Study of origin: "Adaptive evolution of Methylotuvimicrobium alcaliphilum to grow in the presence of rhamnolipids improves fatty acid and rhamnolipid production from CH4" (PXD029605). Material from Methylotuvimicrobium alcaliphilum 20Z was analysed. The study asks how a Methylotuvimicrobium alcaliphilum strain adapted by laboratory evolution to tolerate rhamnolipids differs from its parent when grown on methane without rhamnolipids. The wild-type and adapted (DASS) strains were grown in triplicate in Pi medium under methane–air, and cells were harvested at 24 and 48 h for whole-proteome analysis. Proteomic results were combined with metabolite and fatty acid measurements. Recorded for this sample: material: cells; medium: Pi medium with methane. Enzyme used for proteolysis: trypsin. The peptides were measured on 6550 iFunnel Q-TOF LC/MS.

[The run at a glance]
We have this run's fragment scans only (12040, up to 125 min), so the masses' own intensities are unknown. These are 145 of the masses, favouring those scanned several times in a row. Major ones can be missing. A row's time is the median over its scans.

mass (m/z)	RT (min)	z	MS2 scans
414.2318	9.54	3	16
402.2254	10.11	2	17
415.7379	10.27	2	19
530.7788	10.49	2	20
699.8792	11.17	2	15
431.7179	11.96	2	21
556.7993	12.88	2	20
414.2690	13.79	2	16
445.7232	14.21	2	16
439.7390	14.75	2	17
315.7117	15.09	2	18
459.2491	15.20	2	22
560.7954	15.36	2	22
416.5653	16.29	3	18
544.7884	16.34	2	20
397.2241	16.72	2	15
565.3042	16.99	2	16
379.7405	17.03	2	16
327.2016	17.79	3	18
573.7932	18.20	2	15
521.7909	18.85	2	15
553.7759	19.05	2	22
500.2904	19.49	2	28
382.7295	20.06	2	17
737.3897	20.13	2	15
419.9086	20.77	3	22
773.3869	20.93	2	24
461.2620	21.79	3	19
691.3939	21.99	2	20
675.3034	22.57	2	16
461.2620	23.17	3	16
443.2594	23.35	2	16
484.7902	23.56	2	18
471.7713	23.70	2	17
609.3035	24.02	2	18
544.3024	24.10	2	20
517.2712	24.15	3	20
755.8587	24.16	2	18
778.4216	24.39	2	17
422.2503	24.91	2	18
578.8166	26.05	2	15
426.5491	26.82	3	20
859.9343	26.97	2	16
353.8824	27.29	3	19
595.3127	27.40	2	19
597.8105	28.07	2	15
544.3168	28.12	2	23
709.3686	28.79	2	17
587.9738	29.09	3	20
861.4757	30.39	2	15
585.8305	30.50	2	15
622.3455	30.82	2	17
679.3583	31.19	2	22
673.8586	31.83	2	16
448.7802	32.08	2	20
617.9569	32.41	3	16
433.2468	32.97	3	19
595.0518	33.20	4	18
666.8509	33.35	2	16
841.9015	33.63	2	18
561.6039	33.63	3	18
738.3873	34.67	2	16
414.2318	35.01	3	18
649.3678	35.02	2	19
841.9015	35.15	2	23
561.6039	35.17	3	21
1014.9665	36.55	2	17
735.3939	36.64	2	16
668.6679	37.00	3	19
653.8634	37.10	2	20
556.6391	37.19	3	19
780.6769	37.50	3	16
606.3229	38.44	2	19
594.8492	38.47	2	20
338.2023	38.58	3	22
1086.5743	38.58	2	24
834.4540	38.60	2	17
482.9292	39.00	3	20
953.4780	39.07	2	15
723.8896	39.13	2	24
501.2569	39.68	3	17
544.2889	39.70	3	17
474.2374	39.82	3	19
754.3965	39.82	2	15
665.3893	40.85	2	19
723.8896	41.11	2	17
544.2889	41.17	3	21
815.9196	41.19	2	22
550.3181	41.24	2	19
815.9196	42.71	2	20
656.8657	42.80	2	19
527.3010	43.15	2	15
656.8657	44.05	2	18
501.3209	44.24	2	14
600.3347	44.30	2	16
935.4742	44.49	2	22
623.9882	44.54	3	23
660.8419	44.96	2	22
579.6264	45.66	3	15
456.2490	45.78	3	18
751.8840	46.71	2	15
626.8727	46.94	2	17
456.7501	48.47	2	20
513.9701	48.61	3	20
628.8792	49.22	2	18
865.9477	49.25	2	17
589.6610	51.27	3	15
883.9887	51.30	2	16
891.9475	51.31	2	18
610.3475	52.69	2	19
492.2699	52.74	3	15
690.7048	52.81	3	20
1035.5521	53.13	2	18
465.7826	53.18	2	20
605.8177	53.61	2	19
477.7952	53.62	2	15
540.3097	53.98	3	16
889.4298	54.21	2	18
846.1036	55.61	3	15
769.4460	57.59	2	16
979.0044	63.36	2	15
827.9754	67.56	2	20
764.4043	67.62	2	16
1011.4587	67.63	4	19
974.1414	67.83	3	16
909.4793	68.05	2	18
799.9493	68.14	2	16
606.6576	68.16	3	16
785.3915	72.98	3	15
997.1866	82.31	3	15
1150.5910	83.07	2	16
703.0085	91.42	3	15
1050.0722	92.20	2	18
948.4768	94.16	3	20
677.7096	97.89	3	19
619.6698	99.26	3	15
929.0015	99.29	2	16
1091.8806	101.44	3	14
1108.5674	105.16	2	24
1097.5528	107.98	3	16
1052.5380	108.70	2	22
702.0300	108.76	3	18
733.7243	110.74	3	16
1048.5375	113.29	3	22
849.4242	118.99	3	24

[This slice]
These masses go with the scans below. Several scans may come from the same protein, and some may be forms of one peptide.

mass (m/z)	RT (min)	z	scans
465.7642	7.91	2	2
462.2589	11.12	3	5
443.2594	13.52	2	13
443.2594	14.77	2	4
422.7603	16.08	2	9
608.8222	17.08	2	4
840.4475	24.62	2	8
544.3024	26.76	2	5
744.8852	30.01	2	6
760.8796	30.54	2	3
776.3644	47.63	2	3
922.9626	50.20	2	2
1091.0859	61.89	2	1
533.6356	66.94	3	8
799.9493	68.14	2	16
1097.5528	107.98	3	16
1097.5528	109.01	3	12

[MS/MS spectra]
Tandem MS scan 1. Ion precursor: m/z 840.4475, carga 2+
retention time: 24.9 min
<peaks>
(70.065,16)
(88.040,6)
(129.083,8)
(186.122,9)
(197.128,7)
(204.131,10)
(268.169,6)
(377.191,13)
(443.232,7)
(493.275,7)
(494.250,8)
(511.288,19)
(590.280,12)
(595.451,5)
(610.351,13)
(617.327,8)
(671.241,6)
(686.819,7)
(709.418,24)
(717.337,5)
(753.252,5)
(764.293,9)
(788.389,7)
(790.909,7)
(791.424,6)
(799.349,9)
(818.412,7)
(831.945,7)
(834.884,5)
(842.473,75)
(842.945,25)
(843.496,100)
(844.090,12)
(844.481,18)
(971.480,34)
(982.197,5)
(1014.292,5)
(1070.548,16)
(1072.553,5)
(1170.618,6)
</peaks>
Annotation: 204.131 [y(2)], 590.280 [y(6)], 971.480 [y(10)], 1070.548 [y(11)], 790.909 [y(17)^2+], 197.128 [b(2)], 268.169 [b(3)], 511.288 [b(6)], 610.351 [b(7)], 709.418 [b(8)], 186.122 [y(2)-H2O], 493.275 [b(6)-H2O], 831.945 [precursor-NH3^2+], 70.065 [imm(P)], 88.040 [imm(D)]
Match: VPAGSVVVPGNLPSSDGK (90%)
Source protein: 2,3,4,5-tetrahydropyridine-2,6-dicarboxylate N-succinyltransferase (dapD, G4SVH7)

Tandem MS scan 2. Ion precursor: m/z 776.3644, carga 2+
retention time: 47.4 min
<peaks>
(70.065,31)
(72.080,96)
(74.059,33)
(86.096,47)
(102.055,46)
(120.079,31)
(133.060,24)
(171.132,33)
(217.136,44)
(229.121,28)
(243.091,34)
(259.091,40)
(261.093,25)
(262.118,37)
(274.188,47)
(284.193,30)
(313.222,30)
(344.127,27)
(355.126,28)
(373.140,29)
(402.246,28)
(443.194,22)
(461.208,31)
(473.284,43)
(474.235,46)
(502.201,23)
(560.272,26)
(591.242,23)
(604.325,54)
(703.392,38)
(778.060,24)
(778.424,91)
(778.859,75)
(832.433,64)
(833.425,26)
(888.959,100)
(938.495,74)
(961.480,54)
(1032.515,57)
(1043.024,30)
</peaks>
Annotation: 274.188 [y(2)], 402.246 [y(3)], 473.284 [y(4)], 604.325 [y(5)], 703.392 [y(6)], 832.433 [y(7)], 961.480 [y(8)], 1032.515 [y(9)], 259.091 [b(2)], 373.140 [b(3)], 591.242 [b(5)], 355.126 [b(3)-H2O], 102.055 [a(1)], 229.121 [int(EV)], 262.118 [int(NF)], 72.080 [imm(V)], 120.079 [imm(F)]
Match: EENFAEEVMAQVR (90%)
Source protein: Elongation factor Ts (tsf, G4T1V3)

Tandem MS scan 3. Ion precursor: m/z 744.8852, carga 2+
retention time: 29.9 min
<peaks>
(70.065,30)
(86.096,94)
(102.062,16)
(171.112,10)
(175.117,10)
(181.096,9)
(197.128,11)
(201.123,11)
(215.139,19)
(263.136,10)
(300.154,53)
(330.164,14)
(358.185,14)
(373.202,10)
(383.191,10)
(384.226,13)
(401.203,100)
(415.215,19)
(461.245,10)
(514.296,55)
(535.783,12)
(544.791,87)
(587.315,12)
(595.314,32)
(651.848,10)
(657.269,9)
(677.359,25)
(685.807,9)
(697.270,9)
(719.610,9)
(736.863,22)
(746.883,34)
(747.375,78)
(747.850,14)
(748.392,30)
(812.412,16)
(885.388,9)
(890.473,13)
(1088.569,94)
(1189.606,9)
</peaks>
Annotation: 175.117 [y(1)], 514.296 [y(4)], 677.359 [y(5)], 890.473 [y(7)], 1088.569 [y(9)], 544.791 [y(9)^2+], 1189.606 [y(10)], 595.314 [y(10)^2+], 651.848 [y(11)^2+], 300.154 [b(3)], 401.203 [b(4)], 812.412 [b(8)], 535.783 [y(9)-H2O^2+], 383.191 [b(4)-H2O], 197.128 [int(IT-H2O)], 215.139 [int(IT)], 263.136 [int(VY)], 330.164 [int(DIT)], 70.065 [imm(P)], 86.096 [imm(L/I)]
Match: ADITPTNVYPELR (99%)
Source protein: 2,3,4,5-tetrahydropyridine-2,6-dicarboxylate N-succinyltransferase (dapD, G4SVH7)

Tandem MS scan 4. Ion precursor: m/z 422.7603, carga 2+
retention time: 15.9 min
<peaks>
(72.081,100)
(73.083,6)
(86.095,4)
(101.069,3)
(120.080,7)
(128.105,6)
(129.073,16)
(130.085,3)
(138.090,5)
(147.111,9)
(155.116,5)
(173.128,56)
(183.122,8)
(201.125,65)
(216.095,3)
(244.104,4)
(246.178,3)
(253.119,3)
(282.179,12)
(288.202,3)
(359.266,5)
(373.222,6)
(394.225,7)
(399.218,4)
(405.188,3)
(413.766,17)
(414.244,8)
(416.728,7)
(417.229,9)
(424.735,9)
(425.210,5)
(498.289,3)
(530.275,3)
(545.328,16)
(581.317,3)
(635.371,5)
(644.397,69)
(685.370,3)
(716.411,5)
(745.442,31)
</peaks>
Annotation: 147.111 [y(1)], 246.178 [y(2)], 359.266 [y(3)], 545.328 [y(5)], 644.397 [y(6)], 745.442 [y(7)], 373.222 [y(7)^2+], 201.125 [b(2)], 130.085 [y(1)-NH3], 282.179 [b(3)-H2O], 173.128 [a(2)], 414.244 [precursor-NH3^2+], 72.081 [imm(V)], 86.095 [imm(L/I)], 73.083 [imm(V) M+1]
Match: VTVGELVK (99%)
Source protein: Elongation factor Ts (tsf, G4T1V3)

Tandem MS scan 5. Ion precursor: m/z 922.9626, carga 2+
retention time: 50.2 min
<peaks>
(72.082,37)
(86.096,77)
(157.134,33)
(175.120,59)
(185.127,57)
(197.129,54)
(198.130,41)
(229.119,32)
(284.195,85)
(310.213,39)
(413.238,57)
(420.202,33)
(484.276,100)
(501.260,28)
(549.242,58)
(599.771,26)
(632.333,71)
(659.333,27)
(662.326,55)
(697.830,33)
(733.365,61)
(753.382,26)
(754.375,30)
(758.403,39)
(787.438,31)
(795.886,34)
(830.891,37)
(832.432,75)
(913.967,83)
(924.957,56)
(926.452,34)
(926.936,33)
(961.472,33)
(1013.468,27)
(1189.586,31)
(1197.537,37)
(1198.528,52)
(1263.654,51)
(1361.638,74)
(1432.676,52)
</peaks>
Annotation: 175.120 [y(1)], 420.202 [y(3)], 549.242 [y(4)], 662.326 [y(5)], 733.365 [y(6)], 832.432 [y(7)], 961.472 [y(8)], 1189.586 [y(10)], 1361.638 [y(12)], 1432.676 [y(13)], 830.891 [y(15)^2+], 185.127 [b(2)], 284.195 [b(3)], 413.238 [b(4)], 484.276 [b(5)], 1013.468 [b(10)], 157.134 [a(2)], 229.119 [int(VE)], 72.082 [imm(V)], 86.096 [imm(L/I)]
Match: ALVEAN[Deamidated]GDLEVAIENMR (90%)
Source protein: Elongation factor Ts (tsf, G4T1V3)

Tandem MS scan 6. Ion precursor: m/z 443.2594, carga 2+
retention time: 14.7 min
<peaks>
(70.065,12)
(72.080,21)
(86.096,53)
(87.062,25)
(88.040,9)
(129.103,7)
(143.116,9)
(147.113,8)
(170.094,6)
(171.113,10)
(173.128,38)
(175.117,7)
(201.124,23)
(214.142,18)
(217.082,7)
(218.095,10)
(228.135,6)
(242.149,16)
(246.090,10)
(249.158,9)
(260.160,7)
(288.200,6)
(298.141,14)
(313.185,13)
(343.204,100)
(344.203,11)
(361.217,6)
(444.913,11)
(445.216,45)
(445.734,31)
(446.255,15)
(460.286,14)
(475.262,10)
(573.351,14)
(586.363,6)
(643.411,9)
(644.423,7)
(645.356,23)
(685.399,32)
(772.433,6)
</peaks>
Annotation: 175.117 [y(1)], 288.200 [y(2)], 586.363 [y(5)], 772.433 [y(7)], 171.113 [b(2)], 143.116 [a(2)], 86.096 [imm(L/I)]
Match: LGENIAIR (90%)
Source protein: Elongation factor Ts (tsf, G4T1V3)

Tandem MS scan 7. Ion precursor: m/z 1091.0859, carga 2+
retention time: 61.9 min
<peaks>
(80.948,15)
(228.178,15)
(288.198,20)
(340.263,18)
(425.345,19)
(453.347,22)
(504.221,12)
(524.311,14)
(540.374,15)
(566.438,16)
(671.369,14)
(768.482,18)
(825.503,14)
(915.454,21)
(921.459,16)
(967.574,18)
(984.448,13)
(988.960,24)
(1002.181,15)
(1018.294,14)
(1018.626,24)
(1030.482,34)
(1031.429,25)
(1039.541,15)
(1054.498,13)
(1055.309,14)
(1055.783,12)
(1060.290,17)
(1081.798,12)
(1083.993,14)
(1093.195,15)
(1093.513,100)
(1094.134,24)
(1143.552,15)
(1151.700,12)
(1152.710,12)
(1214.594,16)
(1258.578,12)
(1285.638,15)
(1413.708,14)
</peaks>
Annotation: 288.198 [y(2)], 915.454 [y(8)], 1030.482 [y(9)], 1143.552 [y(10)], 1214.594 [y(11)], 1285.638 [y(12)], 1413.708 [y(14)], 921.459 [y(18)^2+], 340.263 [b(3)], 453.347 [b(4)], 566.438 [b(5)], 768.482 [b(7)], 825.503 [b(8)], 967.574 [b(10)], 1151.700 [b(12)], 425.345 [a(4)], 1152.710 [b(12) M+1]
Match: ILLLISDGAAAIDPDSEQALR (99%)
Source protein: MxaC protein involved in methanol oxidation (mxaC, G4SV05)

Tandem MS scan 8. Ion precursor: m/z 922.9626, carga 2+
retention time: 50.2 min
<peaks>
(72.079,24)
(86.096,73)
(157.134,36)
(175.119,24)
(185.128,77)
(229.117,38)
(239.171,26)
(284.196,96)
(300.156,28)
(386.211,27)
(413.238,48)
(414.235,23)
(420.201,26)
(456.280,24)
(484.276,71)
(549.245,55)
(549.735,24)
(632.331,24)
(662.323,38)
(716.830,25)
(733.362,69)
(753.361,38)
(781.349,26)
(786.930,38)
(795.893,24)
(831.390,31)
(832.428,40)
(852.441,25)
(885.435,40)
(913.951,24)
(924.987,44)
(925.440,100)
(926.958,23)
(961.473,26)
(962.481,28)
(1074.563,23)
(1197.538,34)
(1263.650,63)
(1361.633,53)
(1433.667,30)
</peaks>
The same precursor as scan 5 and at about the same time. Shared peaks include that scan's y(1), y(3), y(4), y(5), y(6), y(7), y(8) and y(12).
Annotation: 175.119 [y(1)], 420.201 [y(3)], 549.245 [y(4)], 662.323 [y(5)], 733.362 [y(6)], 832.428 [y(7)], 961.473 [y(8)], 1074.563 [y(9)], 1361.633 [y(12)], 716.830 [y(13)^2+], 781.349 [y(14)^2+], 185.128 [b(2)], 284.196 [b(3)], 413.238 [b(4)], 484.276 [b(5)], 157.134 [a(2)], 456.280 [a(5)], 913.951 [precursor-H2O^2+], 229.117 [int(VE)], 300.156 [int(VEA)], 72.079 [imm(V)], 86.096 [imm(L/I)], 962.481 [y(8) M+1]
Match: ALVEAN[Deamidated]GDLEVAIENMR (75%) / ALVEANGDLEVAIENMR at M+1 (15%)
Source protein: Elongation factor Ts (tsf, G4T1V3)

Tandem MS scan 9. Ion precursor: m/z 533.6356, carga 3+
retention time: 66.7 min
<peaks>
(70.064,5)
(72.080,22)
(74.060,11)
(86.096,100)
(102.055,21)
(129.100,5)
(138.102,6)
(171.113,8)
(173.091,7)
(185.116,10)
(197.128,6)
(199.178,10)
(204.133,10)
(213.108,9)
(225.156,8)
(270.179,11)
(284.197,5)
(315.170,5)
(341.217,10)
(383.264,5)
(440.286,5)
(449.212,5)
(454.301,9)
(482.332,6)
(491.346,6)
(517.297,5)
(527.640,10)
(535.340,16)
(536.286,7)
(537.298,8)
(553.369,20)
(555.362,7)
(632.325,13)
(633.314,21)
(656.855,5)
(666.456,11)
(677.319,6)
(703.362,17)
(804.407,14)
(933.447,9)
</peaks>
Annotation: 74.060 [y(1)^2+], 204.133 [y(2)], 517.297 [y(5)], 632.325 [y(6)], 703.362 [y(7)], 804.407 [y(8)], 933.447 [y(9)], 171.113 [b(2)], 270.179 [b(3)], 383.264 [b(4)], 482.332 [b(5)], 553.369 [b(6)], 666.456 [b(7)], 129.100 [y(1)-H2O], 656.855 [y(13)-NH3^2+], 527.640 [precursor-H2O^3+], 173.091 [int(TA)], 284.197 [int(LVA)], 72.080 [imm(V)], 86.096 [imm(L/I)], 102.055 [imm(E)]
Match: IGVLVALETADEALGK (99%)
Source protein: Elongation factor Ts (tsf, G4T1V3)

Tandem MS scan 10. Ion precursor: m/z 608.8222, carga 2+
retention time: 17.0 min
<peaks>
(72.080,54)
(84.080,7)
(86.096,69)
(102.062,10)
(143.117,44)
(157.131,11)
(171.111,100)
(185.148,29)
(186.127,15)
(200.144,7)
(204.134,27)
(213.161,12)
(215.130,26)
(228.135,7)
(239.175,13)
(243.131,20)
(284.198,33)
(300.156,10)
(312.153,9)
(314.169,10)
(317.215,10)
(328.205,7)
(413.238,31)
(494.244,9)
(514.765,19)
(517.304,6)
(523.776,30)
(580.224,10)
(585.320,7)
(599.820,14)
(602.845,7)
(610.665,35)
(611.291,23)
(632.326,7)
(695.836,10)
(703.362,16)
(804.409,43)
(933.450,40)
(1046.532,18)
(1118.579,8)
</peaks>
Compared with scan 9, the neutral mass is about 382.26 Da lighter. Shared peaks include scan 9's y(2), y(5), y(6), y(7), y(8) and y(9). Moved by the same mass: scan 9's b(6) to 171.111 (b(2) here), b(7) to 284.198 (b(3) here).
Annotation: 204.134 [y(2)], 317.215 [y(3)], 517.304 [y(5)], 632.326 [y(6)], 703.362 [y(7)], 804.409 [y(8)], 933.450 [y(9)], 1046.532 [y(10)], 523.776 [y(10)^2+], 171.111 [b(2)], 284.198 [b(3)], 413.238 [b(4)], 585.320 [b(6)], 514.765 [y(10)-H2O^2+], 143.117 [a(2)], 599.820 [precursor-H2O^2+], 243.131 [int(LE)], 314.169 [int(ALE)], 72.080 [imm(V)], 84.080 [imm(K-NH3)], 86.096 [imm(L/I)]
Match: VALETADEALGK (99%)
Source protein: Elongation factor Ts (tsf, G4T1V3)

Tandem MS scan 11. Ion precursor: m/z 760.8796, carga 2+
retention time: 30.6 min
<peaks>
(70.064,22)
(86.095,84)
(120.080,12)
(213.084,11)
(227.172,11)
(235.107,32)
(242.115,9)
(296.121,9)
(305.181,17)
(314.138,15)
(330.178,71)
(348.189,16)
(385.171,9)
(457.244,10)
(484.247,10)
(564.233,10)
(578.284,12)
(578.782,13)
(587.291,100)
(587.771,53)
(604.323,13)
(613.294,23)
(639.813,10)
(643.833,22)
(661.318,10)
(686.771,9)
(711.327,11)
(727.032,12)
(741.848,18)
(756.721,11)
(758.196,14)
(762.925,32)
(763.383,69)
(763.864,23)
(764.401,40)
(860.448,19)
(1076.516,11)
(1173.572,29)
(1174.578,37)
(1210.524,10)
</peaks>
Annotation: 305.181 [y(3)], 604.323 [y(6)], 860.448 [y(9)], 1076.516 [y(11)], 1173.572 [y(12)], 587.291 [y(12)^2+], 643.833 [y(13)^2+], 235.107 [b(2)], 348.189 [b(3)], 661.318 [b(6)], 578.284 [y(12)-H2O^2+], 578.782 [y(12)-NH3^2+], 330.178 [b(3)-H2O], 385.171 [int(PDTA)], 70.064 [imm(P)], 86.095 [imm(L/I)], 120.080 [imm(F)], 1174.578 [y(12) M+1]
Match: FSLPDTANADAISAK (90%)
Source protein: Heat shock protein Hsp20 (MEALZ_1779, G4T1N3)

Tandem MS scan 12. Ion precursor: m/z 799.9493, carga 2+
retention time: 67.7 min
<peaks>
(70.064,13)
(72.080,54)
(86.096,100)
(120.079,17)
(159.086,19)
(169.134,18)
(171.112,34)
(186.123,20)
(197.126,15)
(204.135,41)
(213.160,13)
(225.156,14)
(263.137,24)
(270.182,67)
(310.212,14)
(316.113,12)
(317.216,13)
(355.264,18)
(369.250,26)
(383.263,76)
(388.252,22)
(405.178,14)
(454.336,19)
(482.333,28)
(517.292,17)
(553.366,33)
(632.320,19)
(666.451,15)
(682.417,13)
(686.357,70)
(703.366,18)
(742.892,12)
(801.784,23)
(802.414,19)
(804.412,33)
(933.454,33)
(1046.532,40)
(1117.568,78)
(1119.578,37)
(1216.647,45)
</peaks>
The same neutral mass as scan 9, in a different charge state. Shared peaks include that scan's b(6), b(7), y(2), y(5), y(6), y(7), y(8) and y(9).
Annotation: 204.135 [y(2)], 317.216 [y(3)], 388.252 [y(4)], 517.292 [y(5)], 632.320 [y(6)], 703.366 [y(7)], 804.412 [y(8)], 933.454 [y(9)], 1046.532 [y(10)], 1117.568 [y(11)], 1216.647 [y(12)], 171.112 [b(2)], 270.182 [b(3)], 383.263 [b(4)], 482.333 [b(5)], 553.366 [b(6)], 666.451 [b(7)], 186.123 [y(2)-H2O], 454.336 [a(5)], 213.160 [int(VL)], 316.113 [int(ADE)], 369.250 [int(GVLV)], 72.080 [imm(V)], 86.096 [imm(L/I)]
Match: IGVLVALETADEALGK (99%)
Source protein: Elongation factor Ts (tsf, G4T1V3)

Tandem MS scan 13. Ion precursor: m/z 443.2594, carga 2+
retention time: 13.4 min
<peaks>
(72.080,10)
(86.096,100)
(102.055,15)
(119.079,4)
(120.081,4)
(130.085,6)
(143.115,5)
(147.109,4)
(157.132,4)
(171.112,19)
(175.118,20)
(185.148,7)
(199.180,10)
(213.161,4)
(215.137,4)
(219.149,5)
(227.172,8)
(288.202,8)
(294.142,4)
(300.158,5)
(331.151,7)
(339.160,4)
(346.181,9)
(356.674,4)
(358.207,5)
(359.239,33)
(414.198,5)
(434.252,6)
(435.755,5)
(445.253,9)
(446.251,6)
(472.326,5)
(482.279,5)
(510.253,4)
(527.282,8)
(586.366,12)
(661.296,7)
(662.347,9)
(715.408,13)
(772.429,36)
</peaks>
The same precursor as scan 6. Recurring here: scan 6's b(2), y(1), y(2), y(5) and y(7).
Annotation: 175.118 [y(1)], 288.202 [y(2)], 359.239 [y(3)], 472.326 [y(4)], 586.366 [y(5)], 715.408 [y(6)], 358.207 [y(6)^2+], 772.429 [y(7)], 171.112 [b(2)], 300.158 [b(3)], 414.198 [b(4)], 527.282 [b(5)], 510.253 [b(5)-NH3], 143.115 [a(2)], 434.252 [precursor-H2O^2+], 86.096 [imm(L/I)], 102.055 [imm(E)]
Match: LGENIAIR (99%)
Source protein: Elongation factor Ts (tsf, G4T1V3)

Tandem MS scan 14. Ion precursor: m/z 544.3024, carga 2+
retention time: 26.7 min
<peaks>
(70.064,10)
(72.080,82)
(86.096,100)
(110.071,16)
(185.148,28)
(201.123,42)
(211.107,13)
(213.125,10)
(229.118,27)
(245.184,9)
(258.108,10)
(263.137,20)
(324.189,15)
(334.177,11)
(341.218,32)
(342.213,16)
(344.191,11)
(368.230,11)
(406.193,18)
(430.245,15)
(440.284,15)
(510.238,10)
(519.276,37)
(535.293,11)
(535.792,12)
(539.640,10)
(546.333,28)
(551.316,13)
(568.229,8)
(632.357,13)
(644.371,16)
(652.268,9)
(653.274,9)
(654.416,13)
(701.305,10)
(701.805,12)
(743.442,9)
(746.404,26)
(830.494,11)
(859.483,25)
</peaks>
Annotation: 406.193 [y(4)], 519.276 [y(5)], 632.357 [y(6)], 746.404 [y(7)], 859.483 [y(8)], 430.245 [y(8)^2+], 229.118 [b(2)], 211.107 [b(2)-H2O], 324.189 [b(3)-H2O], 551.316 [b(5)-H2O], 201.123 [a(2)], 535.293 [precursor-H2O^2+], 535.792 [precursor-NH3^2+], 341.218 [int(INL)], 440.284 [int(VINL)], 72.080 [imm(V)], 86.096 [imm(L/I)]
Match: EVINLLDSGK (99%)
Source protein: 2,3,4,5-tetrahydropyridine-2,6-dicarboxylate N-succinyltransferase (dapD, G4SVH7)

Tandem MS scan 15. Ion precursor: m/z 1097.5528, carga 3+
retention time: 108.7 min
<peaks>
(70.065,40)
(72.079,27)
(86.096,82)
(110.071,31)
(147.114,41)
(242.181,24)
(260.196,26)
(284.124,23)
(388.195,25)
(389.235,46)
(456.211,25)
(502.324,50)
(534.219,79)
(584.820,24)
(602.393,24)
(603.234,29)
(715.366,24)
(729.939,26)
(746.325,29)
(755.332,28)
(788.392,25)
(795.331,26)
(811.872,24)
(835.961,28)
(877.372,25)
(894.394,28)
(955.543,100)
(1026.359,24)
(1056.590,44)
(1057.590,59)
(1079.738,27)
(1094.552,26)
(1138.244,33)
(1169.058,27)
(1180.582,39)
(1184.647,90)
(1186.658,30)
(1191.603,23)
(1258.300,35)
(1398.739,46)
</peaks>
Annotation: 147.114 [y(1)], 260.196 [y(2)], 389.235 [y(3)], 502.324 [y(4)], 955.543 [y(8)], 1056.590 [y(9)], 1184.647 [y(10)], 1398.739 [y(12)], 534.219 [b(5)], 795.331 [b(7)], 894.394 [b(8)], 877.372 [b(8)-NH3], 70.065 [imm(P)], 72.079 [imm(V)], 86.096 [imm(L/I)]
Match: GDDFVNFVNNVTDAILSADVQTPEQVLELK (90%)
Source protein: Elongation factor Ts (tsf, G4T1V3)

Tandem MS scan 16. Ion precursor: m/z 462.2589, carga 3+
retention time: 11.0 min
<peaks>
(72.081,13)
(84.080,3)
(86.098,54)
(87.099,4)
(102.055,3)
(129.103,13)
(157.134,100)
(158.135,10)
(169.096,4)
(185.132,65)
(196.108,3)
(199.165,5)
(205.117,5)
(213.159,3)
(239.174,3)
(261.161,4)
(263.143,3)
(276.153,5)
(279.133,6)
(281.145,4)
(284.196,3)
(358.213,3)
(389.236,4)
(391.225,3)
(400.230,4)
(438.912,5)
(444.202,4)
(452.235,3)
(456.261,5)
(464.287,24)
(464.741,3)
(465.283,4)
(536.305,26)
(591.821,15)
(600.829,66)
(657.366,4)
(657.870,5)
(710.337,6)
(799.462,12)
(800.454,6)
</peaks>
Annotation: 276.153 [y(2)], 389.236 [y(3)], 799.462 [y(7)], 400.230 [y(7)^2+], 464.287 [y(8)^2+], 536.305 [y(10)^2+], 600.829 [y(11)^2+], 657.366 [y(12)^2+], 185.132 [b(2)], 129.103 [y(1)-H2O], 391.225 [y(7)-H2O^2+], 591.821 [y(11)-H2O^2+], 157.134 [a(2)], 456.261 [precursor-H2O^3+], 169.096 [int(PA)], 84.080 [imm(K-NH3)], 86.098 [imm(L/I)], 102.055 [imm(E)], 158.135 [a(2) M+1], 657.870 [y(12)^2+ M+1]
Match: ALESGKPAEIIEK (99%)
Source protein: Elongation factor Ts (tsf, G4T1V3)

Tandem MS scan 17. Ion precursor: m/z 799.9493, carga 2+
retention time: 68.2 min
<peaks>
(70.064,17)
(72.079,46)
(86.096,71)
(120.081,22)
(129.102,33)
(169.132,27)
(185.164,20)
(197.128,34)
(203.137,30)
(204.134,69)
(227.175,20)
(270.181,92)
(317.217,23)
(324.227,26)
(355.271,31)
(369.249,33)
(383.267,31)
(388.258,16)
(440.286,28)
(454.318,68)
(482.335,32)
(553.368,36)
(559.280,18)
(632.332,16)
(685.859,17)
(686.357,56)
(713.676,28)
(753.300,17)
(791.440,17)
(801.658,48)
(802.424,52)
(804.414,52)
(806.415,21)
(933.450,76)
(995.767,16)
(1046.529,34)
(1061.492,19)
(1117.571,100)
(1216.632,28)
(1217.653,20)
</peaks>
Same precursor as scan 12 and at about the same time. The peaks in common include that scan's y(3), y(4), y(6), y(8), y(9), y(10), y(11) and y(12).
Annotation: 204.134 [y(2)], 317.217 [y(3)], 388.258 [y(4)], 632.332 [y(6)], 804.414 [y(8)], 933.450 [y(9)], 1046.529 [y(10)], 1117.571 [y(11)], 559.280 [y(11)^2+], 1216.632 [y(12)], 270.181 [b(3)], 383.267 [b(4)], 482.335 [b(5)], 553.368 [b(6)], 129.102 [y(1)-H2O], 355.271 [a(4)], 791.440 [precursor-NH3^2+], 369.249 [int(GVLV)], 72.079 [imm(V)], 86.096 [imm(L/I)]
Match: IGVLVALETADEALGK (99%)
Source protein: Elongation factor Ts (tsf, G4T1V3)

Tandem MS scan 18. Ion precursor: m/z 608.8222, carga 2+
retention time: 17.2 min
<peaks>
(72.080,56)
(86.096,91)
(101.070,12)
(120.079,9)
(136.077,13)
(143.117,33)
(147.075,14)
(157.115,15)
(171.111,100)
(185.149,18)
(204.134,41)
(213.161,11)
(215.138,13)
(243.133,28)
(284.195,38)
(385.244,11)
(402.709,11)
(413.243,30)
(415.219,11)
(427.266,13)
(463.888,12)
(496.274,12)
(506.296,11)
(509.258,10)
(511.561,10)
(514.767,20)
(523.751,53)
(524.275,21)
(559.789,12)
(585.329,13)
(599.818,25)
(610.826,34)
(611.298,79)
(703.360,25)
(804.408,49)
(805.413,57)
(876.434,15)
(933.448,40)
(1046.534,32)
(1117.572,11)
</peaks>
Same precursor as scan 10 and at about the same time. The peaks in common include that scan's b(3), b(4), b(6), y(2), y(7), y(8), y(9) and y(10).
Annotation: 204.134 [y(2)], 703.360 [y(7)], 804.408 [y(8)], 402.709 [y(8)^2+], 933.448 [y(9)], 1046.534 [y(10)], 1117.572 [y(11)], 171.111 [b(2)], 284.195 [b(3)], 413.243 [b(4)], 585.329 [b(6)], 514.767 [y(10)-H2O^2+], 496.274 [b(5)-H2O], 143.117 [a(2)], 385.244 [a(4)], 599.818 [precursor-H2O^2+], 215.138 [int(LE-CO)], 243.133 [int(LE)], 415.219 [int(ALET)], 72.080 [imm(V)], 86.096 [imm(L/I)]
Match: VALETADEALGK (99%)
Source protein: Elongation factor Ts (tsf, G4T1V3)

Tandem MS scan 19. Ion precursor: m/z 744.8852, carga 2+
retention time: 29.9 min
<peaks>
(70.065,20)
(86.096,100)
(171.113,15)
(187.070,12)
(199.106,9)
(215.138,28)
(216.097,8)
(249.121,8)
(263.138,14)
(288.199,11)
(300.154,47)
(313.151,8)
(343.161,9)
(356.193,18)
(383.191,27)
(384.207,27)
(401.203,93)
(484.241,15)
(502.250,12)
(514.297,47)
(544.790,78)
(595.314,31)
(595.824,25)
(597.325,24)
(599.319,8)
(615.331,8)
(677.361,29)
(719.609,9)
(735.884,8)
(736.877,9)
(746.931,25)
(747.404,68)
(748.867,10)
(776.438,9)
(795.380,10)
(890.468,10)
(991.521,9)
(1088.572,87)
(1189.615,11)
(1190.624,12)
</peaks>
The same precursor as scan 3 and at about the same time. The peaks in common include scan 3's b(4), y(4), y(5), y(7), y(9), y(9)^2+, y(10) and y(10)^2+.
Annotation: 288.199 [y(2)], 514.297 [y(4)], 677.361 [y(5)], 776.438 [y(6)], 890.468 [y(7)], 991.521 [y(8)], 1088.572 [y(9)], 544.790 [y(9)^2+], 1189.615 [y(10)], 595.314 [y(10)^2+], 187.070 [b(2)], 300.154 [b(3)], 401.203 [b(4)], 383.191 [b(4)-H2O], 795.380 [b(8)-NH3], 735.884 [precursor-H2O^2+], 171.113 [int(TP-CO)], 199.106 [int(TP)], 215.138 [int(IT)], 216.097 [int(TN)], 263.138 [int(VY)], 313.151 [int(PTN)], 70.065 [imm(P)], 86.096 [imm(L/I)], 1190.624 [y(10) M+1]
Match: ADITPTNVYPELR (99%)
Source protein: 2,3,4,5-tetrahydropyridine-2,6-dicarboxylate N-succinyltransferase (dapD, G4SVH7)

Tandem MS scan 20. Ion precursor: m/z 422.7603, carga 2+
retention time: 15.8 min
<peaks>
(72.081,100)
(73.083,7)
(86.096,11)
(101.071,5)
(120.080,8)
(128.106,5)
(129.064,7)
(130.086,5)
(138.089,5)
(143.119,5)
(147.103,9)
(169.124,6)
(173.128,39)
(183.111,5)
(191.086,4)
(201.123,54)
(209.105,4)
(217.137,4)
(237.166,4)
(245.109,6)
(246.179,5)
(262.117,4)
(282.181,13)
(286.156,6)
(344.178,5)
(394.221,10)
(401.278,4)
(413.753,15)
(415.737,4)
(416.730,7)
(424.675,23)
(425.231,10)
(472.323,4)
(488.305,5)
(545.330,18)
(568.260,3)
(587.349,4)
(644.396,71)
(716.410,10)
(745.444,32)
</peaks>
Same precursor as scan 4 and at about the same time. Recurring here: that scan's b(2), y(2), y(5), y(6) and y(7).
Annotation: 246.179 [y(2)], 488.305 [y(4)], 545.330 [y(5)], 644.396 [y(6)], 745.444 [y(7)], 201.123 [b(2)], 130.086 [y(1)-NH3], 183.111 [b(2)-H2O], 282.181 [b(3)-H2O], 173.128 [a(2)], 413.753 [precursor-H2O^2+], 72.081 [imm(V)], 86.096 [imm(L/I)], 73.083 [imm(V) M+1]
Match: VTVGELVK (99%)
Source protein: Elongation factor Ts (tsf, G4T1V3)

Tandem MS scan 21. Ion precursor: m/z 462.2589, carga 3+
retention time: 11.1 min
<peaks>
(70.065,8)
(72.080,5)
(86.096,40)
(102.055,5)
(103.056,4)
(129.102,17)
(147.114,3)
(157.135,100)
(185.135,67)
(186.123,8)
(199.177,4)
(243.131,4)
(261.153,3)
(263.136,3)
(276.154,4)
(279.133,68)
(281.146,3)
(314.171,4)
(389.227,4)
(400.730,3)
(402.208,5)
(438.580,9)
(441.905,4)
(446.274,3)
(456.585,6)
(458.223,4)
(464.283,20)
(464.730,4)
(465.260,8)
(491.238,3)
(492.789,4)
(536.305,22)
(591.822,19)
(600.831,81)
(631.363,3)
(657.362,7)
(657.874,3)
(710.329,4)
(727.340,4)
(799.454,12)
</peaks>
Same precursor as scan 16 and at about the same time. Recurring here: scan 16's y(2), y(7), y(8)^2+, y(10)^2+, y(11)^2+ and y(12)^2+.
Annotation: 147.114 [y(1)], 276.154 [y(2)], 631.363 [y(5)], 799.454 [y(7)], 464.283 [y(8)^2+], 492.789 [y(9)^2+], 536.305 [y(10)^2+], 600.831 [y(11)^2+], 657.362 [y(12)^2+], 438.580 [y(12)^3+], 314.171 [b(3)], 458.223 [b(5)], 129.102 [y(1)-H2O], 591.822 [y(11)-H2O^2+], 157.135 [a(2)], 456.585 [precursor-NH3^3+], 186.123 [int(GK)], 70.065 [imm(P)], 86.096 [imm(L/I)], 102.055 [imm(E)]
Match: ALESGKPAEIIEK (99%)
Source protein: Elongation factor Ts (tsf, G4T1V3)

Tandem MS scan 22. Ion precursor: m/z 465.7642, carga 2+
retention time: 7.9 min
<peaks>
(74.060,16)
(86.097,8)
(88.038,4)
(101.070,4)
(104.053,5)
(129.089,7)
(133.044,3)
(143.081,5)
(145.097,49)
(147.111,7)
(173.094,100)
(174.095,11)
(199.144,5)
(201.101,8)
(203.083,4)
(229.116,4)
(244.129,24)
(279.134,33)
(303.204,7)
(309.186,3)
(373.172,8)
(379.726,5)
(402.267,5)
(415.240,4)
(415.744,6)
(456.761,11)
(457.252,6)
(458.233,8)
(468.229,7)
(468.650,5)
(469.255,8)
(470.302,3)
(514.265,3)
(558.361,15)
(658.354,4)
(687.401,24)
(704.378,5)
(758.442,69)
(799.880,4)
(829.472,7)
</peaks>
Annotation: 147.111 [y(1)], 303.204 [y(3)], 402.267 [y(4)], 558.361 [y(6)], 687.401 [y(7)], 758.442 [y(8)], 379.726 [y(8)^2+], 829.472 [y(9)], 415.240 [y(9)^2+], 173.094 [b(2)], 244.129 [b(3)], 373.172 [b(4)], 74.060 [a(1)], 145.097 [a(2)], 456.761 [precursor-H2O^2+], 457.252 [precursor-NH3^2+], 143.081 [int(AA)], 199.144 [int(VV)]
Match: TAAEGVVGVK (99%)
Source protein: Elongation factor Ts (tsf, G4T1V3)

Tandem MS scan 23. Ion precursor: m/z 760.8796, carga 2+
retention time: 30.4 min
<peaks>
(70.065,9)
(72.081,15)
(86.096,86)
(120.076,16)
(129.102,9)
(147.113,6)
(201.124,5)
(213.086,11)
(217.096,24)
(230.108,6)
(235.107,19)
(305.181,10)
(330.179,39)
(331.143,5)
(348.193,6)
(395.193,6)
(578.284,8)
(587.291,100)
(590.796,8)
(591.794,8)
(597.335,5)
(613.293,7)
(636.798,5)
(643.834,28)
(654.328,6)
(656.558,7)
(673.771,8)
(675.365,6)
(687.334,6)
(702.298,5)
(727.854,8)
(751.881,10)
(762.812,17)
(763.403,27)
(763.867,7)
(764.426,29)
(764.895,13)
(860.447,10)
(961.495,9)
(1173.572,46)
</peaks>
The same precursor as scan 11 and at about the same time. The peaks in common include that scan's b(2), b(3), y(3), y(9), y(12), y(12)^2+ and y(13)^2+.
Annotation: 147.113 [y(1)], 305.181 [y(3)], 675.365 [y(7)], 860.447 [y(9)], 961.495 [y(10)], 1173.572 [y(12)], 587.291 [y(12)^2+], 643.834 [y(13)^2+], 235.107 [b(2)], 348.193 [b(3)], 129.102 [y(1)-H2O], 201.124 [y(2)-NH3], 578.284 [y(12)-H2O^2+], 217.096 [b(2)-H2O], 330.179 [b(3)-H2O], 751.881 [precursor-H2O^2+], 213.086 [int(PD)], 70.065 [imm(P)], 86.096 [imm(L/I)]
Match: FSLPDTANADAISAK (99%)
Source protein: Heat shock protein Hsp20 (MEALZ_1779, G4T1N3)

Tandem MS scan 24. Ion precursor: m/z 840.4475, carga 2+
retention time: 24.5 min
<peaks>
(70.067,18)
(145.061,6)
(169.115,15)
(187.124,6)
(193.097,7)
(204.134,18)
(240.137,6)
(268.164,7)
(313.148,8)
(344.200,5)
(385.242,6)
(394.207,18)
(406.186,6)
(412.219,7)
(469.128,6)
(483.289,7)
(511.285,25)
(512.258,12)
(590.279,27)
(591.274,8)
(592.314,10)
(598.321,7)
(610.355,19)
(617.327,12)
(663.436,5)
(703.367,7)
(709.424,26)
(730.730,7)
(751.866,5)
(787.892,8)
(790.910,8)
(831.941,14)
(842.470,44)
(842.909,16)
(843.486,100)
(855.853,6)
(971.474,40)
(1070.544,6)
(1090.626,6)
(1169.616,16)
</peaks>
Same precursor as scan 1 and at about the same time. The peaks in common include scan 1's b(6), b(7), b(8), y(2), y(6), y(10), y(11) and y(17)^2+.
Annotation: 204.134 [y(2)], 590.279 [y(6)], 703.367 [y(7)], 971.474 [y(10)], 1070.544 [y(11)], 1169.616 [y(12)], 790.910 [y(17)^2+], 268.164 [b(3)], 412.219 [b(5)], 511.285 [b(6)], 610.355 [b(7)], 709.424 [b(8)], 1090.626 [b(12)], 394.207 [b(5)-H2O], 483.289 [a(6)], 831.941 [precursor-NH3^2+], 145.061 [int(GS)], 313.148 [int(PAGS)], 385.242 [int(SVVV)], 70.067 [imm(P)]
Match: VPAGSVVVPGNLPSSDGK (99%)
Source protein: 2,3,4,5-tetrahydropyridine-2,6-dicarboxylate N-succinyltransferase (dapD, G4SVH7)

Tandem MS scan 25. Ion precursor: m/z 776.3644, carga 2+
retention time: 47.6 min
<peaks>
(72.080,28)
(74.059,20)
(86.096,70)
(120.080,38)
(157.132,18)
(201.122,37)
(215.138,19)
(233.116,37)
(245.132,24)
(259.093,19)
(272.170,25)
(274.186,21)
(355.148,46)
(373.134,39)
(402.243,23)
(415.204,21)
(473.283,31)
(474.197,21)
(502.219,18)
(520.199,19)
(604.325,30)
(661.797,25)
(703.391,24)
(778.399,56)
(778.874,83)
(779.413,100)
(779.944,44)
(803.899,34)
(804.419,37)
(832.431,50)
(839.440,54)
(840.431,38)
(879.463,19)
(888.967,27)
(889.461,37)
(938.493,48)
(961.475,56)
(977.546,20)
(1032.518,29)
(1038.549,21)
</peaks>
The same precursor as scan 2 and at about the same time. Shared peaks include scan 2's y(2), y(3), y(4), y(5), y(6), y(7), y(8) and y(9).
Annotation: 274.186 [y(2)], 402.243 [y(3)], 473.283 [y(4)], 604.325 [y(5)], 703.391 [y(6)], 832.431 [y(7)], 961.475 [y(8)], 1032.518 [y(9)], 259.093 [b(2)], 373.134 [b(3)], 520.199 [b(4)], 72.080 [imm(V)], 120.080 [imm(F)]
Match: EENFAEEVMAQVR (90%)
Source protein: Elongation factor Ts (tsf, G4T1V3)

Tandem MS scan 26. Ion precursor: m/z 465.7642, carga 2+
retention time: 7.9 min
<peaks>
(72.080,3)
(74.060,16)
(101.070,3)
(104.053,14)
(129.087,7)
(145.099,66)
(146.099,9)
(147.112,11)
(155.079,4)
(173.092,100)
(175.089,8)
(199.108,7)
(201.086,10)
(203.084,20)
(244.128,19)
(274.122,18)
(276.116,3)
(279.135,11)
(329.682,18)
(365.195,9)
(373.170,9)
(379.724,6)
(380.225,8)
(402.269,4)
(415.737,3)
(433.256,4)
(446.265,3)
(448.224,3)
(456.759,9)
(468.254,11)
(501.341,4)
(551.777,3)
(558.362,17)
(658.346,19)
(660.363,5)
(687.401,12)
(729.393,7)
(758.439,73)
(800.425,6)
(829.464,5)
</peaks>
Same precursor as scan 22 and at about the same time. Shared peaks include that scan's b(3), b(4), y(1), y(4), y(6), y(7), y(8) and y(8)^2+.
Annotation: 147.112 [y(1)], 402.269 [y(4)], 501.341 [y(5)], 558.362 [y(6)], 687.401 [y(7)], 758.439 [y(8)], 379.724 [y(8)^2+], 173.092 [b(2)], 244.128 [b(3)], 373.170 [b(4)], 155.079 [b(2)-H2O], 74.060 [a(1)], 145.099 [a(2)], 456.759 [precursor-H2O^2+], 201.086 [int(AE)], 72.080 [imm(V)]
Match: TAAEGVVGVK (99%)
Source protein: Elongation factor Ts (tsf, G4T1V3)

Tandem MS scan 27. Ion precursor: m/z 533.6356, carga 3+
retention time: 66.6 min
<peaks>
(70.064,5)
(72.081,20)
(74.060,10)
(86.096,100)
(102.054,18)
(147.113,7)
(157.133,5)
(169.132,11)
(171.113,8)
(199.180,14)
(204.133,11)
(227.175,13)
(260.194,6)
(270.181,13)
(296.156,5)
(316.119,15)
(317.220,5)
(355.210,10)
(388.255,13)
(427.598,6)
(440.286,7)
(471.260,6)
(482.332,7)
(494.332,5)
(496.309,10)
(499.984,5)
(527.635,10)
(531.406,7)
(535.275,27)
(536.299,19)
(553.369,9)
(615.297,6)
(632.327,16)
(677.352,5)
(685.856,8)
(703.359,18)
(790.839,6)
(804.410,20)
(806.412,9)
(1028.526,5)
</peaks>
Same precursor as scan 9 and at about the same time. The peaks in common include scan 9's b(3), b(5), b(6), y(1)^2+, y(2), y(6), y(7) and y(8).
Annotation: 147.113 [y(1)], 74.060 [y(1)^2+], 204.133 [y(2)], 317.220 [y(3)], 388.255 [y(4)], 632.327 [y(6)], 703.359 [y(7)], 804.410 [y(8)], 171.113 [b(2)], 270.181 [b(3)], 482.332 [b(5)], 553.369 [b(6)], 615.297 [y(6)-NH3], 1028.526 [y(10)-H2O], 527.635 [precursor-H2O^3+], 72.081 [imm(V)], 86.096 [imm(L/I)], 102.054 [imm(E)]
Match: IGVLVALETADEALGK (99%)
Source protein: Elongation factor Ts (tsf, G4T1V3)

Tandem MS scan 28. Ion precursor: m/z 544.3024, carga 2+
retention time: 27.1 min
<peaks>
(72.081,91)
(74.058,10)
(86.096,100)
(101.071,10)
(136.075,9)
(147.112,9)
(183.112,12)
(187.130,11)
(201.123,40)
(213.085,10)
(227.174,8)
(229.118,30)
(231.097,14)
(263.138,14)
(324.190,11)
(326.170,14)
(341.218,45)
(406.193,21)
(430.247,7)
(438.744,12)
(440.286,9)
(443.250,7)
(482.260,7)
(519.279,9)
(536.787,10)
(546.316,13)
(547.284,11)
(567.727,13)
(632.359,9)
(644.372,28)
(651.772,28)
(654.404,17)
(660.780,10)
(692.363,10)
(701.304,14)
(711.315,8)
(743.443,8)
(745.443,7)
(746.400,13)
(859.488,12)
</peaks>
The same precursor as scan 14 and at about the same time. Shared peaks include scan 14's b(2), y(4), y(5), y(6), y(7), y(8) and y(8)^2+.
Annotation: 147.112 [y(1)], 406.193 [y(4)], 519.279 [y(5)], 632.359 [y(6)], 746.400 [y(7)], 859.488 [y(8)], 430.247 [y(8)^2+], 229.118 [b(2)], 324.190 [b(3)-H2O], 201.123 [a(2)], 227.174 [int(LL)], 341.218 [int(INL)], 440.286 [int(VINL)], 72.081 [imm(V)], 86.096 [imm(L/I)]
Match: EVINLLDSGK (99%)
Source protein: 2,3,4,5-tetrahydropyridine-2,6-dicarboxylate N-succinyltransferase (dapD, G4SVH7)

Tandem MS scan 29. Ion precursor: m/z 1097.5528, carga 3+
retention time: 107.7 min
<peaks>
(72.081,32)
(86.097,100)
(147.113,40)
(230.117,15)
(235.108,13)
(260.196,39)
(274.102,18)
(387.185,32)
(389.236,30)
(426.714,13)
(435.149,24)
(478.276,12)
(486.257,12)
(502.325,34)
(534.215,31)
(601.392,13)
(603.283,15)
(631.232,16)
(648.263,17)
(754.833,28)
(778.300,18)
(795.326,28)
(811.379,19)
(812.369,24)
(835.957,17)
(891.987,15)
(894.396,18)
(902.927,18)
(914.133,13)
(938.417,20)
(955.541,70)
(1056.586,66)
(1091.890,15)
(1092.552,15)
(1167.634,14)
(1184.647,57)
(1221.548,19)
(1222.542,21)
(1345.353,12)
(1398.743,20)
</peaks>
Same precursor as scan 15. Recurring here: scan 15's y(1), y(2), y(3), y(4), y(8), y(9), y(10) and y(12).
Annotation: 147.113 [y(1)], 260.196 [y(2)], 389.236 [y(3)], 502.325 [y(4)], 601.392 [y(5)], 955.541 [y(8)], 478.276 [y(8)^2+], 1056.586 [y(9)], 1184.647 [y(10)], 1398.743 [y(12)], 891.987 [y(16)^2+], 435.149 [b(4)], 534.215 [b(5)], 648.263 [b(6)], 795.326 [b(7)], 894.396 [b(8)], 1221.548 [b(11)], 1167.634 [y(10)-NH3], 631.232 [b(6)-NH3], 778.300 [b(7)-NH3], 1091.890 [precursor-NH3^3+], 274.102 [int(SAD)], 387.185 [int(VTDA)], 72.081 [imm(V)], 86.097 [imm(L/I)], 1222.542 [b(11) M+1]
Match: GDDFVNFVNNVTDAILSADVQTPEQVLELK (99%)
Source protein: Elongation factor Ts (tsf, G4T1V3)

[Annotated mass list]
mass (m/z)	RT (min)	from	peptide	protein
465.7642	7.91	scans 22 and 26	TAAEGVVGVK	tsf
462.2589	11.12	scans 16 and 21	ALESGKPAEIIEK	tsf
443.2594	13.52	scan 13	LGENIAIR	tsf
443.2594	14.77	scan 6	LGENIAIR	tsf
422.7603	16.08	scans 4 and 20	VTVGELVK	tsf
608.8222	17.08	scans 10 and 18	VALETADEALGK	tsf
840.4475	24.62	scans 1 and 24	VPAGSVVVPGNLPSSDGK	dapD
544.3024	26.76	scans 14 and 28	EVINLLDSGK	dapD
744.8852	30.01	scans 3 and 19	ADITPTNVYPELR	dapD
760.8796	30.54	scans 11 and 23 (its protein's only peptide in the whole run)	FSLPDTANADAISAK	Heat shock protein Hsp20 (G4T1N3) (rests on one peptide)
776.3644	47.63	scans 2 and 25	EENFAEEVMAQVR	tsf
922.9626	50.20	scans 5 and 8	ALVEAN[Deamidated]GDLEVAIENMR	tsf
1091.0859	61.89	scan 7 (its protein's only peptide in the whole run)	ILLLISDGAAAIDPDSEQALR	mxaC (rests on one peptide)
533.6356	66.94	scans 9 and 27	IGVLVALETADEALGK	tsf
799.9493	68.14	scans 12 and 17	IGVLVALETADEALGK	tsf
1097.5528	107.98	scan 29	GDDFVNFVNNVTDAILSADVQTPEQVLELK	tsf
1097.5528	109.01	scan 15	GDDFVNFVNNVTDAILSADVQTPEQVLELK	tsf

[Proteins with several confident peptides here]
- Scans 1, 3, 14, 19, 24 and 28: 3 peptides of 2,3,4,5-tetrahydropyridine-2,6-dicarboxylate N-succinyltransferase (dapD, G4SVH7). These scans cover residues 16-28, 33-42 and 227-244 of its 272 residues.
- Scans 2, 4, 5, 6, 8, 9, 10, 12, 13, 15, 16, 17, 18, 20, 21, 22, 25, 26, 27 and 29: 9 peptides of Elongation factor Ts (tsf, G4T1V3). These scans cover residues 25-41, 55-64, 87-116, 134-141, 163-178, 213-225, 251-258 and 280-292 of its 294 residues.